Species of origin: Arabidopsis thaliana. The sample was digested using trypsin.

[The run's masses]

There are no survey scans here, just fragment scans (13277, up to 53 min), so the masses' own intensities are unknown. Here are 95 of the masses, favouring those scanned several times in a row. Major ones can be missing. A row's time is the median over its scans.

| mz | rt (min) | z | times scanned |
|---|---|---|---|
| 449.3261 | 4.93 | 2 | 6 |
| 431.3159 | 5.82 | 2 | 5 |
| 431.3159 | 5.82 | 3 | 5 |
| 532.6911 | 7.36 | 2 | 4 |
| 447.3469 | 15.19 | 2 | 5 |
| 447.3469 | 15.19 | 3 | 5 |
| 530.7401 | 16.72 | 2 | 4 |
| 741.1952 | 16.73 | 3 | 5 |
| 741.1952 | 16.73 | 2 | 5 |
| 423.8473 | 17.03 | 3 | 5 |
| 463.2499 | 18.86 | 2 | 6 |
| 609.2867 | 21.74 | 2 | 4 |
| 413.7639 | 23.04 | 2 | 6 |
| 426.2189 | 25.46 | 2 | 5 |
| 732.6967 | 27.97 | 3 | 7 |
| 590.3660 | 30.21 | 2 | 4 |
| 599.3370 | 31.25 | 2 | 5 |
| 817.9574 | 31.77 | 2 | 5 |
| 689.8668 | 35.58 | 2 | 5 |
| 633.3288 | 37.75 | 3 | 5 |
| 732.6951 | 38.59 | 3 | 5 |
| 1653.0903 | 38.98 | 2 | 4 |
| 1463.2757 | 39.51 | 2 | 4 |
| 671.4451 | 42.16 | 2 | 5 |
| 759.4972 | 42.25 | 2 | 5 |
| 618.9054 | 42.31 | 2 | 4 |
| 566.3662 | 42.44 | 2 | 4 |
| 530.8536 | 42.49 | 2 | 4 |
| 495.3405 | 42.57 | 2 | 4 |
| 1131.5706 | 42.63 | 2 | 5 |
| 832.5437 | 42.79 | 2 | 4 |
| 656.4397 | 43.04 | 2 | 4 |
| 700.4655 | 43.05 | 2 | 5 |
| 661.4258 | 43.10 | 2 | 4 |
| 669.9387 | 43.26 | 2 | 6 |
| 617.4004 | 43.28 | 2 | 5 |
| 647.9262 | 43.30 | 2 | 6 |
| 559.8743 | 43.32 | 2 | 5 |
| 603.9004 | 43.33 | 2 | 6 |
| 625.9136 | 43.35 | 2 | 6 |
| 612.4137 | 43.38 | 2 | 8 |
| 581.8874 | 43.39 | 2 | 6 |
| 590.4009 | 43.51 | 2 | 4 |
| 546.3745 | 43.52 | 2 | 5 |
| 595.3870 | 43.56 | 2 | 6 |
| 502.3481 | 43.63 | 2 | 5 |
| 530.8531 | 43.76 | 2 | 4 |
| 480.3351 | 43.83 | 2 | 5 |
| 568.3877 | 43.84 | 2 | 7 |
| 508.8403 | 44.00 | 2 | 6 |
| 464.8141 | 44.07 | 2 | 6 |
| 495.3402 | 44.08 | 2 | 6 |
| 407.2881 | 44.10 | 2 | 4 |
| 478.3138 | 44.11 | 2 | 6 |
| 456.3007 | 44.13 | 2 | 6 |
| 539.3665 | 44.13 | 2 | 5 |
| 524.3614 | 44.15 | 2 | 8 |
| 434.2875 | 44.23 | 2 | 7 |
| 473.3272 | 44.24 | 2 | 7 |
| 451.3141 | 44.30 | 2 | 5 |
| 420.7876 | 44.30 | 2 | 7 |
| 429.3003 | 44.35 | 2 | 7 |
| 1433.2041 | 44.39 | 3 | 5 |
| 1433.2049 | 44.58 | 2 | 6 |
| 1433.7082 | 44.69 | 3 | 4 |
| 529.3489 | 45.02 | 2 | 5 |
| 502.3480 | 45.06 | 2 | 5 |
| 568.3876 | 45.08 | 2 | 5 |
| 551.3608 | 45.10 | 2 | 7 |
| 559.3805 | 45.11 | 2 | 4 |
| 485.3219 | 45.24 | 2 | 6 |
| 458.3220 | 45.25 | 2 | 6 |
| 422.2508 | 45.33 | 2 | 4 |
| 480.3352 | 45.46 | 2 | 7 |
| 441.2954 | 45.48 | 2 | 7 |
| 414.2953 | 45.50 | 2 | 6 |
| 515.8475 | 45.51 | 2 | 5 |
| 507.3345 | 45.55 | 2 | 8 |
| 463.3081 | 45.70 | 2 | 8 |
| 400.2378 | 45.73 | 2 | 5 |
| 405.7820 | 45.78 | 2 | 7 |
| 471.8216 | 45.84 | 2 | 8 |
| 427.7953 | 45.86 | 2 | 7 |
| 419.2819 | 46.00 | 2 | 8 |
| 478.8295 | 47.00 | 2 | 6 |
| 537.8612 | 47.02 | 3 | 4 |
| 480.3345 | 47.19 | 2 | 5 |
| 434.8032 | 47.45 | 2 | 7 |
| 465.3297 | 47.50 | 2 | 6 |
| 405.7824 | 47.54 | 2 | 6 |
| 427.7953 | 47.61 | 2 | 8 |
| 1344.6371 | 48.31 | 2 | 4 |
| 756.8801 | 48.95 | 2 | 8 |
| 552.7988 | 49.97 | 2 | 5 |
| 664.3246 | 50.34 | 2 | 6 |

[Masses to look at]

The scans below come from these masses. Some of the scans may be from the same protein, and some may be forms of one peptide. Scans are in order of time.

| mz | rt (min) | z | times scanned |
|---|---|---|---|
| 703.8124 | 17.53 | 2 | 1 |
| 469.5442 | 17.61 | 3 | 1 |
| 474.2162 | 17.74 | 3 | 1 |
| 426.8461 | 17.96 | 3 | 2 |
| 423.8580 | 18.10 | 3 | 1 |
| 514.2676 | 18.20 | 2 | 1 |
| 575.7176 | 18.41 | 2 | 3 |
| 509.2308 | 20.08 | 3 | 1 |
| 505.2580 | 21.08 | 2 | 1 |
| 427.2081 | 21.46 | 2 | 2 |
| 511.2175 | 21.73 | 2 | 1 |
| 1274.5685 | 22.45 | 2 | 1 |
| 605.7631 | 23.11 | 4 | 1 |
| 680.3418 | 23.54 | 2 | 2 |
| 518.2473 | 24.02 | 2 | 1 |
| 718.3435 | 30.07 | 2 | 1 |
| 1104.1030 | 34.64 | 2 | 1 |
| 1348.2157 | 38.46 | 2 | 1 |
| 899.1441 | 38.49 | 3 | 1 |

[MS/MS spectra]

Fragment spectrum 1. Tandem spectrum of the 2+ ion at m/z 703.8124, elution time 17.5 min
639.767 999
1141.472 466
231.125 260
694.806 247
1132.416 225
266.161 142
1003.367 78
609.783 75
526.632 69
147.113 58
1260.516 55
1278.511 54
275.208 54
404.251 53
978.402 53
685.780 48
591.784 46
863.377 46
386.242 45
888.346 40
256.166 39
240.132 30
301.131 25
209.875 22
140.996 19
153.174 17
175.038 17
Candidates, best first: {"KHYDNDDDEKK": 0.95}
Protein: Uncharacterized protein (AXX17_At3g31880, A0A178VBF3)
Ion assignments:
mz,ion
147.113,y(1)
266.161,b(2)
275.208,y(2)
301.131,int HY
386.242,y(3)-18
404.251,y(3)
639.767,y(10)^2+
694.806,parent-18^2+
863.377,y(7)
888.346,b(7)
978.402,y(8)
1003.367,b(8)
1132.416,b(9)
1141.472,y(9)
1260.516,b(10)
1278.511,y(10)

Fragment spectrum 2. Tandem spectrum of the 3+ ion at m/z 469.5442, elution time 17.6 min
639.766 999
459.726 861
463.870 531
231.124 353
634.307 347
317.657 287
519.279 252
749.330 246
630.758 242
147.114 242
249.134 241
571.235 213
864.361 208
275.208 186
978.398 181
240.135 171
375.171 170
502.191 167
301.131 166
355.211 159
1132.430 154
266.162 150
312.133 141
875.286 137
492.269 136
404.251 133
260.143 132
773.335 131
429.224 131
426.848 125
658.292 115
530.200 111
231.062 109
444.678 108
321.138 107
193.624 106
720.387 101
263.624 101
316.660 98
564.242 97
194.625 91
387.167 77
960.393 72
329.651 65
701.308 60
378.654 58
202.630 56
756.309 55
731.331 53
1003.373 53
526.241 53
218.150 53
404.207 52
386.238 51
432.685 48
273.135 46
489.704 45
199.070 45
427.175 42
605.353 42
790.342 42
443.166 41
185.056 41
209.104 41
Candidates, best first: {"KHYNDDDDEKK": 0.99}
Protein: Uncharacterized protein (AXX17_At3g31880, A0A178VBF3)
Ion assignments:
mz,ion
147.114,y(1)
193.624,y(3)-18^2+
202.630,y(3)^2+
231.062,int DD
249.134,b(2)-17
260.143,y(4)^2+
263.624,b(4)-17^2+
266.162,b(2)
273.135,int HY-28
275.208,y(2)
301.131,int HY
317.657,y(5)^2+
321.138,b(5)-17^2+
329.651,b(5)^2+
375.171,y(6)^2+
378.654,b(6)-17^2+
386.238,y(3)-18
387.167,b(6)^2+
404.251,y(3)
426.848,y(10)^3+
429.224,b(3)
432.685,y(7)^2+
444.678,b(7)^2+
463.870,parent-17^3+
489.704,y(8)^2+
502.191,b(8)^2+
519.279,y(4)
526.241,b(4)-17
530.200,int HYND
571.235,y(9)^2+
630.758,b(10)^2+
634.307,y(5)
639.766,y(10)^2+
658.292,b(5)
731.331,y(6)-18
749.330,y(6)
773.335,b(6)
864.361,y(7)
960.393,y(8)-18
978.398,y(8)
1003.373,b(8)
1132.430,b(9)

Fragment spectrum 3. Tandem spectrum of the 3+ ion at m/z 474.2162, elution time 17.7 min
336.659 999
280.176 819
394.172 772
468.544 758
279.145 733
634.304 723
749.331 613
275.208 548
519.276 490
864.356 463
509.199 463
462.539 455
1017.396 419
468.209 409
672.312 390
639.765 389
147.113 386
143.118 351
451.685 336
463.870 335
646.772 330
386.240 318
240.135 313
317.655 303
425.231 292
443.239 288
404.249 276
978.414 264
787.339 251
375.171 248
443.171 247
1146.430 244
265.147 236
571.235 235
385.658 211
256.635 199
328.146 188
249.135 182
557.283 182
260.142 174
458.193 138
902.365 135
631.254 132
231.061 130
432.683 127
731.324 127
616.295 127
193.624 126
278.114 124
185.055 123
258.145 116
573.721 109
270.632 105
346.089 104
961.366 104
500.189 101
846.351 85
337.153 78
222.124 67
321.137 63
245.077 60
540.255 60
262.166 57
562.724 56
Against scan 2, this peptide measures about 14.02 Da heavier. Shared peaks include that scan's y(5), y(5)^2+, y(6), y(6)^2+, y(7), y(7)^2+, y(9)^2+ and y(10)^2+. Moved by the same mass, divided by the ion's charge: scan 2's b(2) to 280.176, b(3) to 443.239, b(5) to 672.312, b(5)^2+ to 336.659, b(6) to 787.339.
Candidates, best first: {"K(+14.02)HYNDDDDEKK": 0.90}
Protein: Uncharacterized protein (AXX17_At3g31880, A0A178VBF3)
Ion assignments:
mz,ion
147.113,y(1)
193.624,y(3)-18^2+
222.124,b(3)^2+
231.061,int DD
240.135,int EK-18
245.077,int DE
258.145,int EK
260.142,y(4)^2+
262.166,b(2)-18
270.632,b(4)-17^2+
275.208,y(2)
278.114,int YN
279.145,b(4)^2+
280.176,b(2)
317.655,y(5)^2+
328.146,b(5)-17^2+
336.659,b(5)^2+
346.089,int DDD
375.171,y(6)^2+
385.658,b(6)-17^2+
386.240,y(3)-18
394.172,b(6)^2+
404.249,y(3)
425.231,b(3)-18
432.683,y(7)^2+
443.171,b(7)-17^2+
443.239,b(3)
451.685,b(7)^2+
468.209,parent-18^3+
468.544,parent-17^3+
500.189,b(8)-18^2+
509.199,b(8)^2+
519.276,y(4)
540.255,b(4)-17
557.283,b(4)
562.724,y(9)-17^2+
571.235,y(9)^2+
573.721,b(9)^2+
616.295,y(5)-18
631.254,y(10)-17^2+
634.304,y(5)
639.765,y(10)^2+
672.312,b(5)
731.324,y(6)-18
749.331,y(6)
787.339,b(6)
846.351,y(7)-18
864.356,y(7)
902.365,b(7)
961.366,y(8)-17
1017.396,b(8)
1146.430,b(9)

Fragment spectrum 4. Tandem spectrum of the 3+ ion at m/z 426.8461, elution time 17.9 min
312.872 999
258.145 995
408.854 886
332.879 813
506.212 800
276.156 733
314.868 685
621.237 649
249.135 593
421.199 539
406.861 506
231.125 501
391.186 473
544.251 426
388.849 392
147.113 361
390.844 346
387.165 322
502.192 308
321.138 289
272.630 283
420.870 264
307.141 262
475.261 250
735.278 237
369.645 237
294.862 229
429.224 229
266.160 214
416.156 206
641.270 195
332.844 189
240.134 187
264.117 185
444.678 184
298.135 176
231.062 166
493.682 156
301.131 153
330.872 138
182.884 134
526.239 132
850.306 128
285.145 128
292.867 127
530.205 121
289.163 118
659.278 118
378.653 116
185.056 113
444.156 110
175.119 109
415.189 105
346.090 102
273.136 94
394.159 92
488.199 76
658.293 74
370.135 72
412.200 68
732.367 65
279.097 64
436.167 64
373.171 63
Against scan 1, the neutral mass is about 128.09 Da lighter. Shared peaks include scan 1's b(2) and y(1). Moved by the same mass: scan 1's y(3) to 276.156 (y(2) here), y(7) to 735.278 (y(6) here), y(8) to 850.306 (y(7) here).
Candidates, best first: {"KHYDNDDDEK": 0.98}
Protein: Uncharacterized protein (AXX17_At3g31880, A0A178VBF3)
Ion assignments:
mz,ion
147.113,y(1)
231.062,int DD
249.135,b(2)-17
258.145,y(2)-18
264.117,b(4)-17^2+
266.160,b(2)
272.630,b(4)^2+
273.136,int HY-28
276.156,y(2)
279.097,int YD
301.131,int HY
321.138,b(5)-17^2+
346.090,int DDD
373.171,y(3)-18
378.653,b(6)-17^2+
387.165,b(6)^2+
391.186,y(3)
412.200,b(3)-17
416.156,int HYD
429.224,b(3)
436.167,b(7)-17^2+
444.678,b(7)^2+
488.199,y(4)-18
493.682,b(8)-17^2+
502.192,b(8)^2+
506.212,y(4)
526.239,b(4)-18
544.251,b(4)
621.237,y(5)
641.270,b(5)-17
658.293,b(5)
735.278,y(6)
850.306,y(7)

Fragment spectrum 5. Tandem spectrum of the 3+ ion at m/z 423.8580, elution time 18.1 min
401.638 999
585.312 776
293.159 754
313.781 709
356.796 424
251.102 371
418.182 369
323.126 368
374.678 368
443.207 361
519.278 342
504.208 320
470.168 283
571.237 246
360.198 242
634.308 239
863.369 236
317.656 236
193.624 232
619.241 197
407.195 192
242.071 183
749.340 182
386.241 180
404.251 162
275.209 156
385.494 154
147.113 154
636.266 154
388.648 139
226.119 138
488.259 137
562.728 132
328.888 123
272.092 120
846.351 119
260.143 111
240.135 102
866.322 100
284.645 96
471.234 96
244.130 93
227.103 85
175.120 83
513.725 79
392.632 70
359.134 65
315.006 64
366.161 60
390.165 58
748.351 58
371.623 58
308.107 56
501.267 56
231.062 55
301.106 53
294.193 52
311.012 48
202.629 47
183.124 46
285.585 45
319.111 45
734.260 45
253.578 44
Candidates, best first: {"KDYNDDDEKK": 0.99}
Protein: Uncharacterized protein (AXX17_At3g31880, A0A178VBF3)
Ion assignments:
mz,ion
147.113,y(1)
193.624,y(3)-18^2+
202.629,y(3)^2+
226.119,b(2)-18
227.103,b(2)-17
244.130,b(2)
260.143,y(4)^2+
275.209,y(2)
317.656,y(5)^2+
366.161,y(6)-18^2+
386.241,y(3)-18
390.165,b(3)-17
404.251,y(3)
407.195,b(3)
418.182,parent-17^3+
501.267,y(4)-18
504.208,b(4)-17
513.725,y(8)^2+
519.278,y(4)
562.728,y(9)-17^2+
571.237,y(9)^2+
619.241,b(5)-17
634.308,y(5)
636.266,b(5)
734.260,b(6)-17
749.340,y(6)
846.351,y(7)-17
863.369,y(7)
866.322,b(7)

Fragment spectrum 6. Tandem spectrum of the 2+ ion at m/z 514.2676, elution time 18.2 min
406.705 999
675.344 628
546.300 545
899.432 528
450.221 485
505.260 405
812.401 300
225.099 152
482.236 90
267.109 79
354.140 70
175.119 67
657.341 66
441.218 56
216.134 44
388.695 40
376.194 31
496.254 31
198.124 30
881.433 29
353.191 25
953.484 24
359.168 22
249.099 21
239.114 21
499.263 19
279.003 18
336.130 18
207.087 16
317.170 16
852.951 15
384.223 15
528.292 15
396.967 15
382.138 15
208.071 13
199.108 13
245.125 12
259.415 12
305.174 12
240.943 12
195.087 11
Candidates, best first: {"KSHEGINSR": 0.99}
Protein: Large ribosomal subunit protein eL30z (RPL30A, Q9C8F7) (or a close relative)
Ion assignments:
mz,ion
175.119,y(1)
198.124,b(2)-18
199.108,b(2)-17
207.087,int SH-18
216.134,b(2)
225.099,int SH
239.114,int HE-28
245.125,y(2)-17
249.099,int HE-18
267.109,int HE
336.130,int SHE-18
353.191,b(3)
354.140,int SHE
359.168,y(3)-17
376.194,y(3)
406.705,y(7)^2+
441.218,y(8)-18^2+
450.221,y(8)^2+
482.236,b(4)
505.260,parent-18^2+
528.292,y(5)-18
546.300,y(5)
675.344,y(6)
812.401,y(7)
899.432,y(8)

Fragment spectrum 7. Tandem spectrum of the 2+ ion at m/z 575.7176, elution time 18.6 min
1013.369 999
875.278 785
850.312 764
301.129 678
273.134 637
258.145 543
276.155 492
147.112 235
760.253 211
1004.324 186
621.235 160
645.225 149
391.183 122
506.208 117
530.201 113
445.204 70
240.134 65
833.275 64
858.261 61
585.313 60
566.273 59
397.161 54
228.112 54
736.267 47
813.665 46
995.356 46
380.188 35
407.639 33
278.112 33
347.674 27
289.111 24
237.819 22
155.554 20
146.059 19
Candidates, best first: {"HYNDDDDEK": 0.99}
Protein: Uncharacterized protein (AXX17_At3g31880, A0A178VBF3)
Ion assignments:
mz,ion
147.112,y(1)
258.145,y(2)-18
273.134,a(2)
276.155,y(2)
278.112,int YN
301.129,b(2)
391.183,y(3)
397.161,b(3)-18
506.208,y(4)
530.201,b(4)
621.235,y(5)
645.225,b(5)
736.267,y(6)
760.253,b(6)
833.275,y(7)-17
850.312,y(7)
858.261,b(7)-17
875.278,b(7)
995.356,y(8)-18
1004.324,b(8)
1013.369,y(8)

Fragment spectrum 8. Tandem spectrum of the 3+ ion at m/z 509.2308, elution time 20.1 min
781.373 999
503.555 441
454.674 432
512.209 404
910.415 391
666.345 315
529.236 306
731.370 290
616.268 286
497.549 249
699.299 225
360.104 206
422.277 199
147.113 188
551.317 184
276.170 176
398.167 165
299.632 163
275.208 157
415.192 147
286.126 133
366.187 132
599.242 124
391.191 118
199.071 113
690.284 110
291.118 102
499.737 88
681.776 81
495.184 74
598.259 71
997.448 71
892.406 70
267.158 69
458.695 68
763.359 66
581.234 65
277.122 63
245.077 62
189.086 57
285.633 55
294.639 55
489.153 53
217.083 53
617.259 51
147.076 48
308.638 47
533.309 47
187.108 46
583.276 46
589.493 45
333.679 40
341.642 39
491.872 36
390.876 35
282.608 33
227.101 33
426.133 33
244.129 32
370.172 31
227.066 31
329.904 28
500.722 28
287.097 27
Candidates, best first: {"KDGNNSEDDEFKK": 0.99}
Protein: Uncharacterized protein (AXX17_At3g31880, A0A178VBF3)
Ion assignments:
mz,ion
147.113,y(1)
189.086,int SE-28
199.071,int SE-18
217.083,int SE
227.066,int ED-18
227.101,b(2)-17
244.129,b(2)
245.077,int ED
267.158,y(4)-18^2+
275.208,y(2)
276.170,int FK
287.097,int DGN
299.632,b(6)-18^2+
308.638,b(6)^2+
333.679,y(5)^2+
360.104,int EDD
391.191,y(6)^2+
398.167,b(4)-17
415.192,b(4)
422.277,y(3)
503.555,parent-17^3+
512.209,b(5)-17
529.236,b(5)
533.309,y(4)-18
551.317,y(4)
598.259,b(6)-18
599.242,b(6)-17
616.268,b(6)
666.345,y(5)
681.776,b(12)-17^2+
690.284,b(12)^2+
699.299,y(12)^2+
763.359,y(6)-18
781.373,y(6)
892.406,y(7)-18
910.415,y(7)
997.448,y(8)

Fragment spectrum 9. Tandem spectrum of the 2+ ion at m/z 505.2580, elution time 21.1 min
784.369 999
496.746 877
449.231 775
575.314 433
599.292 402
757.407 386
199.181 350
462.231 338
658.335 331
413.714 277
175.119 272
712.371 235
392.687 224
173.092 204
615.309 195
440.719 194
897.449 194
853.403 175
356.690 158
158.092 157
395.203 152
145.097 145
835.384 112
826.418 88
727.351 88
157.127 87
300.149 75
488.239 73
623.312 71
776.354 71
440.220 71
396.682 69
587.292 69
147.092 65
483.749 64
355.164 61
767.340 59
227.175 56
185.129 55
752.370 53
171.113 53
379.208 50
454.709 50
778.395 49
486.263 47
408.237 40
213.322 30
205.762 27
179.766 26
Candidates, best first: {"RTEVEYGR": 0.98}
Protein: Uncharacterized protein (AXX17_At3g31880, A0A178VBF3)
Ion assignments:
mz,ion
158.092,y(1)-17
175.119,y(1)
395.203,y(3)
486.263,b(4)
496.746,parent-17^2+
615.309,b(5)
623.312,y(5)
835.384,b(7)
853.403,y(7)

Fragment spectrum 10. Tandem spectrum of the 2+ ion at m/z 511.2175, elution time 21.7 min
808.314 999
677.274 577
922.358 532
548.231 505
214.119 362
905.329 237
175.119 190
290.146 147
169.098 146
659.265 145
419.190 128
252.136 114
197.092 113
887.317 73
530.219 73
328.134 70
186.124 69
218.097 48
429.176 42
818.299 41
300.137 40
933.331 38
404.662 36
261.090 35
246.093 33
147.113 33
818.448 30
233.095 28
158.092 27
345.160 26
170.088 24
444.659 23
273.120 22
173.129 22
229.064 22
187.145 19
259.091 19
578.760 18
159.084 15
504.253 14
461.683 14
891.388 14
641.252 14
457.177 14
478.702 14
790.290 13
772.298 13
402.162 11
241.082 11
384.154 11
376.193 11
Candidates, best first: {"VNMEEEDR": 0.99}
Protein: hypothetical protein (At5g55670, A0A654GBI9)
Ion assignments:
mz,ion
158.092,y(1)-17
175.119,y(1)
186.124,a(2)
197.092,b(2)-17
214.119,b(2)
218.097,int NM-28
233.095,int ME-28
241.082,int EE-18
246.093,int NM
259.091,int EE
261.090,int ME
273.120,y(2)-17
290.146,y(2)
328.134,b(3)-17
345.160,b(3)
402.162,y(3)-17
404.662,y(6)^2+
419.190,y(3)
457.177,b(4)-17
461.683,y(7)^2+
530.219,y(4)-18
548.231,y(4)
659.265,y(5)-18
677.274,y(5)
808.314,y(6)
905.329,y(7)-17
922.358,y(7)

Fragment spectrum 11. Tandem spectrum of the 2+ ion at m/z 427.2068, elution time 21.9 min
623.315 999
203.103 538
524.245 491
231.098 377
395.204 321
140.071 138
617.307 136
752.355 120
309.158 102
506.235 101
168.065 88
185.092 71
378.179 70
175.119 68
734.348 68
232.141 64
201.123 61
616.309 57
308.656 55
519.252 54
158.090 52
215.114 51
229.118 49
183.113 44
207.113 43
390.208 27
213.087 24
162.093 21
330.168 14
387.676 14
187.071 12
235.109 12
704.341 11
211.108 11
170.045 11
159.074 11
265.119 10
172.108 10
Relative to scan 9, the neutral mass is about 156.10 Da lighter. The peaks in common include scan 9's y(1), y(3) and y(5). Shifted by that mass: that scan's b(4) to 330.168 (b(3) here).
Candidates, best first: {"TEVEYGR": 0.99}
Protein: Uncharacterized protein (AXX17_At3g31880, A0A178VBF3)
Ion assignments:
mz,ion
158.090,y(1)-17
175.119,y(1)
201.123,int EV-28
203.103,a(2)
211.108,int EV-18
213.087,b(2)-18
215.114,y(2)-17
229.118,int EV
231.098,b(2)
232.141,y(2)
330.168,b(3)
378.179,y(3)-17
395.204,y(3)
506.235,y(4)-18
524.245,y(4)
623.315,y(5)
734.348,y(6)-18
752.355,y(6)

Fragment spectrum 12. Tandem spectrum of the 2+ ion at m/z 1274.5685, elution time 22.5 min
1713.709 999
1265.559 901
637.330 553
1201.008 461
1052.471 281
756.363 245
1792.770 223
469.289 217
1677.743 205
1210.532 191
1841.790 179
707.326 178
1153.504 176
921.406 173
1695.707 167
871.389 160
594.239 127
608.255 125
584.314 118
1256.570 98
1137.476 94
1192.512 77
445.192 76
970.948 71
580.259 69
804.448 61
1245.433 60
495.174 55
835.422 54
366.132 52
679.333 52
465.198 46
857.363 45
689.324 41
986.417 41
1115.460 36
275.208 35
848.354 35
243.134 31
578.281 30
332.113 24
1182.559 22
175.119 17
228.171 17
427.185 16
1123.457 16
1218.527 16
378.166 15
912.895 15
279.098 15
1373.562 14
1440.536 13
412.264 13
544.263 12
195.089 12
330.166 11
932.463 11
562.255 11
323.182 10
Candidates, best first: {"IESDYVKPSYGGHEDDGDDGHKK": 0.99}
Protein: Uncharacterized protein (AXX17_At3g31880, A0A178VBF3)
Ion assignments:
mz,ion
195.089,int GH
228.171,int VK
243.134,b(2)
275.208,y(2)
279.098,int DY
323.182,int GHK
330.166,b(3)
366.132,int SDY
378.166,int DYV
412.264,y(3)
427.185,b(4)-18
445.192,b(4)
465.198,int SDYV
469.289,y(4)
495.174,int ESDY
580.259,a(5)
584.314,y(5)
608.255,b(5)
679.333,a(6)
707.326,b(6)
756.363,y(7)
835.422,b(7)
848.354,y(16)-18^2+
857.363,y(16)^2+
871.389,y(8)
912.895,y(17)-17^2+
921.406,y(17)^2+
932.463,b(8)
970.948,y(18)^2+
986.417,y(9)
1052.471,y(19)^2+
1115.460,y(10)
1137.476,b(21)^2+
1153.504,y(21)^2+
1182.559,b(10)
1192.512,b(22)-18^2+
1265.559,parent-18^2+
1677.743,b(15)
1695.707,y(16)-18
1713.709,y(16)
1792.770,b(16)
1841.790,y(17)

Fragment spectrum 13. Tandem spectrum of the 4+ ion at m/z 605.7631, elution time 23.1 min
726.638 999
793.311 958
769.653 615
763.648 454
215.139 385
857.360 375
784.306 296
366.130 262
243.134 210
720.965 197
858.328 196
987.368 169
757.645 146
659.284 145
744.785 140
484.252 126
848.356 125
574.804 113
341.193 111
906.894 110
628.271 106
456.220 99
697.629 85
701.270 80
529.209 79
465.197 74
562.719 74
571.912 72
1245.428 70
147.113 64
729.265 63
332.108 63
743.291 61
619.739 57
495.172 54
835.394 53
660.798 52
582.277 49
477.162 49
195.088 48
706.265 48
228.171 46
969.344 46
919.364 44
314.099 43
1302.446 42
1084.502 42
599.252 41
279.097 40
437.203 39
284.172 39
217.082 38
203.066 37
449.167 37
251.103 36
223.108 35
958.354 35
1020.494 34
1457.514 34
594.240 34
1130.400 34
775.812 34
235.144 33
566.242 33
Relative to scan 12, this peptide measures about 128.10 Da lighter. Recurring here: scan 12's b(2). Moved by the same mass: that scan's y(2) to 147.113 (y(1) here), y(3) to 284.172 (y(2) here), y(4) to 341.193 (y(3) here), y(5) to 456.220 (y(4) here), y(7) to 628.271 (y(6) here).
Candidates, best first: {"IESDYVKPSYGGHEDDGDDGHK": 0.99}
Protein: Uncharacterized protein (AXX17_At3g31880, A0A178VBF3)
Ion assignments:
mz,ion
147.113,y(1)
195.088,int GH
203.066,int SD
215.139,a(2)
217.082,int ES
223.108,int SY-28
228.171,int VK
243.134,b(2)
251.103,int SY
279.097,int DY
284.172,y(2)
314.099,int ESD-18
332.108,int ESD
341.193,y(3)
366.130,int SDY
456.220,y(4)
465.197,int SDYV
495.172,int ESDY
529.209,y(15)^3+
562.719,y(10)^2+
571.912,y(16)^3+
619.739,y(12)^2+
628.271,y(6)
659.284,y(18)^3+
697.629,y(19)^3+
701.270,y(13)^2+
726.638,y(20)^3+
743.291,y(7)
744.785,y(14)^2+
769.653,y(21)^3+
784.306,y(15)-18^2+
793.311,y(15)^2+
848.356,y(16)-18^2+
857.360,y(16)^2+
858.328,y(8)
906.894,y(17)^2+
987.368,y(9)

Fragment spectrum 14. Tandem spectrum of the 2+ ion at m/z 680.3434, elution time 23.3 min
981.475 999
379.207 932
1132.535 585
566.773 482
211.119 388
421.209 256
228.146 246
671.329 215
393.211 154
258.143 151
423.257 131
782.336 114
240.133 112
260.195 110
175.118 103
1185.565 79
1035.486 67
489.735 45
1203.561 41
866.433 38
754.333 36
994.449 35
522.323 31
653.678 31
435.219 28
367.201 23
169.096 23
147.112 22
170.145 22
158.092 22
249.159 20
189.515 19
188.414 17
Candidates, best first: {"ARPGPVGSGSDFGR": 0.99}
Protein: Uncharacterized protein (AXX17_At3g31880, A0A178VBF3)
Ion assignments:
mz,ion
158.092,y(1)-17
175.118,y(1)
211.119,b(2)-17
228.146,b(2)
379.207,y(3)
489.735,y(10)^2+
566.773,y(12)^2+
671.329,parent-18^2+
782.336,y(8)
981.475,b(11)
1035.486,y(11)
1132.535,y(12)
1185.565,b(13)

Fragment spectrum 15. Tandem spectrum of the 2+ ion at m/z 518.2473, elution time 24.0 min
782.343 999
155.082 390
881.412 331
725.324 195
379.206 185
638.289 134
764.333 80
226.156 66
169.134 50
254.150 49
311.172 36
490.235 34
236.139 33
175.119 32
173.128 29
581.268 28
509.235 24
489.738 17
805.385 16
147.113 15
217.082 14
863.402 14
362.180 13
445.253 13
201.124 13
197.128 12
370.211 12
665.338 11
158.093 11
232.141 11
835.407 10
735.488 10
Against scan 14, the neutral mass is about 324.19 Da lighter. Shared peaks include that scan's y(1), y(3), y(8) and y(10)^2+.
Candidates, best first: {"GPVGSGSDFGR": 0.99}
Protein: Uncharacterized protein (AXX17_At3g31880, A0A178VBF3)
Ion assignments:
mz,ion
155.082,b(2)
158.093,y(1)-17
169.134,int PV-28
175.119,y(1)
197.128,int PV
226.156,a(3)
232.141,y(2)
236.139,b(3)-18
254.150,b(3)
311.172,b(4)
362.180,y(3)-17
379.206,y(3)
489.738,y(10)^2+
581.268,y(5)
638.289,y(6)
725.324,y(7)
764.333,y(8)-18
782.343,y(8)
863.402,y(9)-18
881.412,y(9)

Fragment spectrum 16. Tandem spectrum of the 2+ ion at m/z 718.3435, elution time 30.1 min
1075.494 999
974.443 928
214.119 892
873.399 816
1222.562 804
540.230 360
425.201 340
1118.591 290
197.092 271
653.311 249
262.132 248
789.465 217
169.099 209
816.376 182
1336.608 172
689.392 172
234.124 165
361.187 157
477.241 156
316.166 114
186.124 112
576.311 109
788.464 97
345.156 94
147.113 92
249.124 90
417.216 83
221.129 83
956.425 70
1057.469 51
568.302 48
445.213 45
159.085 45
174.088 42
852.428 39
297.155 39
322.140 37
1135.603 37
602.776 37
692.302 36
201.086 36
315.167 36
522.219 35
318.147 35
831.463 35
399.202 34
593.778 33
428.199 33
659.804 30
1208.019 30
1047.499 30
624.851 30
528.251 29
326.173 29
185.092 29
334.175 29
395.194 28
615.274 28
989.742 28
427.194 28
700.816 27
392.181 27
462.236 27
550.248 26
Candidates, best first: {"VNFTTGYIDYDK": 0.99}
Protein: Serine hydroxymethyltransferase 4 (SHM4, O23254)
Ion assignments:
mz,ion
147.113,y(1)
186.124,a(2)
197.092,b(2)-17
214.119,b(2)
221.129,int FT-28
249.124,int FT
322.140,int TGY
334.175,int GYI
361.187,b(3)
392.181,int YID
425.201,y(3)
428.199,y(7)-18^2+
445.213,b(4)-17
462.236,b(4)
522.219,y(4)-18
540.230,y(4)
602.776,y(10)-18^2+
653.311,y(5)
659.804,y(11)-18^2+
816.376,y(6)
873.399,y(7)
974.443,y(8)
1075.494,y(9)
1222.562,y(10)
1336.608,y(11)

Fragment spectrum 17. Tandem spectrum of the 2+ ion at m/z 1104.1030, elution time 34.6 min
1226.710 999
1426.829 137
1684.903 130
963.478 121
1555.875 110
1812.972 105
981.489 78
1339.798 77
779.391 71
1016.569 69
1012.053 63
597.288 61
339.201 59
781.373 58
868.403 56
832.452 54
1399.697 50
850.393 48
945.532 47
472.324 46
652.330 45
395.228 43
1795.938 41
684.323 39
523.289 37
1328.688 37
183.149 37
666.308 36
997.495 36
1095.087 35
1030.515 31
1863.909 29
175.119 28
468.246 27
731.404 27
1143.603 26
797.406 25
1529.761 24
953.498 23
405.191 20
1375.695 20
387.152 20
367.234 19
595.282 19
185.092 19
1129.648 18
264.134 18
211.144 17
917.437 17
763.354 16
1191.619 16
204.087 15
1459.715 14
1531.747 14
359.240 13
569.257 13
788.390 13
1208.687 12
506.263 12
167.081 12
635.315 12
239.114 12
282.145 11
Candidates, best first: {"PSPIQEESIPIALTGSDILAR": 0.99}
Protein: DEAD-box ATP-dependent RNA helicase 12 (RH12, Q9M2E0) (or a close relative)
Ion assignments:
mz,ion
167.081,b(2)-18
175.119,y(1)
183.149,int PI-28
185.092,b(2)
211.144,int PI
264.134,b(3)-18
282.145,b(3)
339.201,int PIQ
359.240,y(3)
367.234,a(4)
387.152,int QEE
395.228,b(4)
468.246,int PIQE
472.324,y(4)
506.263,b(5)-17
523.289,b(5)
597.288,int PIQEE
652.330,b(6)
684.323,int PIQEES
731.404,y(7)
781.373,b(7)
832.452,y(8)
850.393,b(8)-18
868.403,b(8)
945.532,y(9)
953.498,a(9)
963.478,b(9)-18
981.489,b(9)
1012.053,y(19)^2+
1016.569,y(10)
1095.087,parent-18^2+
1129.648,y(11)
1191.619,b(11)
1226.710,y(12)
1339.798,y(13)
1426.829,y(14)
1555.875,y(15)
1684.903,y(16)
1795.938,y(17)-17
1812.972,y(17)

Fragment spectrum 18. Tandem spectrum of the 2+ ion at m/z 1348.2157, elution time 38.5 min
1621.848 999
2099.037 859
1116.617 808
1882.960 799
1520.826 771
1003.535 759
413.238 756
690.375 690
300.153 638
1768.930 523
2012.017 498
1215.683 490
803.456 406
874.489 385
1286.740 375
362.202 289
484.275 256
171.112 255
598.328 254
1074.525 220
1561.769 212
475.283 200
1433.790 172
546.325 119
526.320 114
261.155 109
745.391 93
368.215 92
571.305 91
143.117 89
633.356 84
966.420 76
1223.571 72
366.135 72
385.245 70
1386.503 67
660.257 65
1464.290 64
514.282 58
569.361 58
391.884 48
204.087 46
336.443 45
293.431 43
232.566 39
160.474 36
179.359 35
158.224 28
Candidates, best first: {"GIELIASENFTSFAVIEALGSALTNK": 0.99}
Protein: Serine hydroxymethyltransferase 4 (SHM4, O23254)
Ion assignments:
mz,ion
143.117,a(2)
171.112,b(2)
261.155,y(2)
300.153,b(3)
362.202,y(3)
413.238,b(4)
475.283,y(4)
526.320,b(5)
546.325,y(5)
633.356,y(6)
690.375,y(7)
803.456,y(8)
874.489,y(9)
1003.535,y(10)
1074.525,b(10)
1116.617,y(11)
1215.683,y(12)
1286.740,y(13)
1433.790,y(14)
1520.826,y(15)
1561.769,b(15)-18
1621.848,y(16)
1768.930,y(17)
1882.960,y(18)
2012.017,y(19)
2099.037,y(20)

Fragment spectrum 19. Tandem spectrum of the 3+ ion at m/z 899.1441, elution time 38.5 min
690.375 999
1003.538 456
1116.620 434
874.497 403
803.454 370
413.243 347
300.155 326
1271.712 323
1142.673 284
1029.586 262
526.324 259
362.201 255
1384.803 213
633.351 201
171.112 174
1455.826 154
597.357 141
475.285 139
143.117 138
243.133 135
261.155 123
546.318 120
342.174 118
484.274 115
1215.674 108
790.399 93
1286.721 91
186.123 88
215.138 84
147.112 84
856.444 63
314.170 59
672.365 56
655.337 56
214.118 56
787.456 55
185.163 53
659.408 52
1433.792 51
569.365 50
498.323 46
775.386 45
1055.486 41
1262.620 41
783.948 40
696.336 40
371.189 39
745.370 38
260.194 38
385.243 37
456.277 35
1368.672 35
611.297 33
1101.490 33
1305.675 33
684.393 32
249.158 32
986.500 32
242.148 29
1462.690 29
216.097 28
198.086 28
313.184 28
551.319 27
The same neutral mass as scan 18, in a different charge state and at about the same time. The peaks in common include scan 18's y(7), y(8), y(9), y(10), y(11), y(12), y(13) and y(14).
Candidates, best first: {"GIELIASENFTSFAVIEALGSALTNK": 0.99}
Protein: Serine hydroxymethyltransferase 4 (SHM4, O23254)
Ion assignments:
mz,ion
143.117,a(2)
147.112,y(1)
171.112,b(2)
198.086,int TN-18
215.138,int LT
216.097,int TN
242.148,int ALG
243.133,int IE
261.155,y(2)
300.155,b(3)
314.170,int IEA
362.201,y(3)
371.189,int EALG
385.243,a(4)
413.243,b(4)
475.285,y(4)
498.323,a(5)
526.324,b(5)
546.318,y(5)
569.365,a(6)
597.357,b(6)
633.351,y(6)
672.365,y(7)-18
684.393,b(7)
690.375,y(7)
803.454,y(8)
874.497,y(9)
986.500,y(10)-17
1003.538,y(10)
1116.620,y(11)
1215.674,y(12)
1262.620,b(12)
1286.721,y(13)
1433.792,y(14)
1462.690,b(14)-18

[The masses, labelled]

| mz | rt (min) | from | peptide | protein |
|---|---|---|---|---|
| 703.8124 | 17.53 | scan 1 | KHYDNDDDEKK | Uncharacterized protein (A0A178VBF3) |
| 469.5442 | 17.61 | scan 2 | KHYNDDDDEKK | Uncharacterized protein (A0A178VBF3) |
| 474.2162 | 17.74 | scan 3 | K(+14.02)HYNDDDDEKK | Uncharacterized protein (A0A178VBF3) |
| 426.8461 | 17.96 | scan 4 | KHYDNDDDEK | Uncharacterized protein (A0A178VBF3) |
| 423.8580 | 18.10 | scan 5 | KDYNDDDEKK | Uncharacterized protein (A0A178VBF3) |
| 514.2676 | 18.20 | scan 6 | KSHEGINSR | RPL30A (or a close relative) |
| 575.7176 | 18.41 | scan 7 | HYNDDDDEK | Uncharacterized protein (A0A178VBF3) |
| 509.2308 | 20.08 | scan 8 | KDGNNSEDDEFKK | Uncharacterized protein (A0A178VBF3) |
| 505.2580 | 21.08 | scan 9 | RTEVEYGR | Uncharacterized protein (A0A178VBF3) |
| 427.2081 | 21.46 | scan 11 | TEVEYGR | Uncharacterized protein (A0A178VBF3) |
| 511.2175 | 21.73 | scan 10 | VNMEEEDR | hypothetical protein (A0A654GBI9) |
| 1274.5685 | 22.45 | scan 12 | IESDYVKPSYGGHEDDGDDGHKK | Uncharacterized protein (A0A178VBF3) |
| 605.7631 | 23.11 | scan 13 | IESDYVKPSYGGHEDDGDDGHK | Uncharacterized protein (A0A178VBF3) |
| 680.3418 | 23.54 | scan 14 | ARPGPVGSGSDFGR | Uncharacterized protein (A0A178VBF3) |
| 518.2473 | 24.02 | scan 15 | GPVGSGSDFGR | Uncharacterized protein (A0A178VBF3) |
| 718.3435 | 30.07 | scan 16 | VNFTTGYIDYDK | SHM4 |
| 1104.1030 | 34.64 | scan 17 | PSPIQEESIPIALTGSDILAR | RH12 (or a close relative) |
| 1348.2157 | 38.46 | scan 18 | GIELIASENFTSFAVIEALGSALTNK | SHM4 |
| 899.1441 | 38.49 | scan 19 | GIELIASENFTSFAVIEALGSALTNK | SHM4 |

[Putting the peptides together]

- Scans 1, 2, 3, 4, 5, 7, 8, 9, 11, 12, 13, 14 and 15: 12 peptides of Uncharacterized protein (AXX17_At3g31880, A0A178VBF3). These scans cover residues 83-96, 105-112, 126-148, 174-186, 210-219, 222-232 and 278-288 of its 312 residues.
- Scans 16, 18 and 19: 2 peptides of Serine hydroxymethyltransferase 4 (SHM4, O23254). These scans cover residues 33-58 and 161-172 of its 471 residues.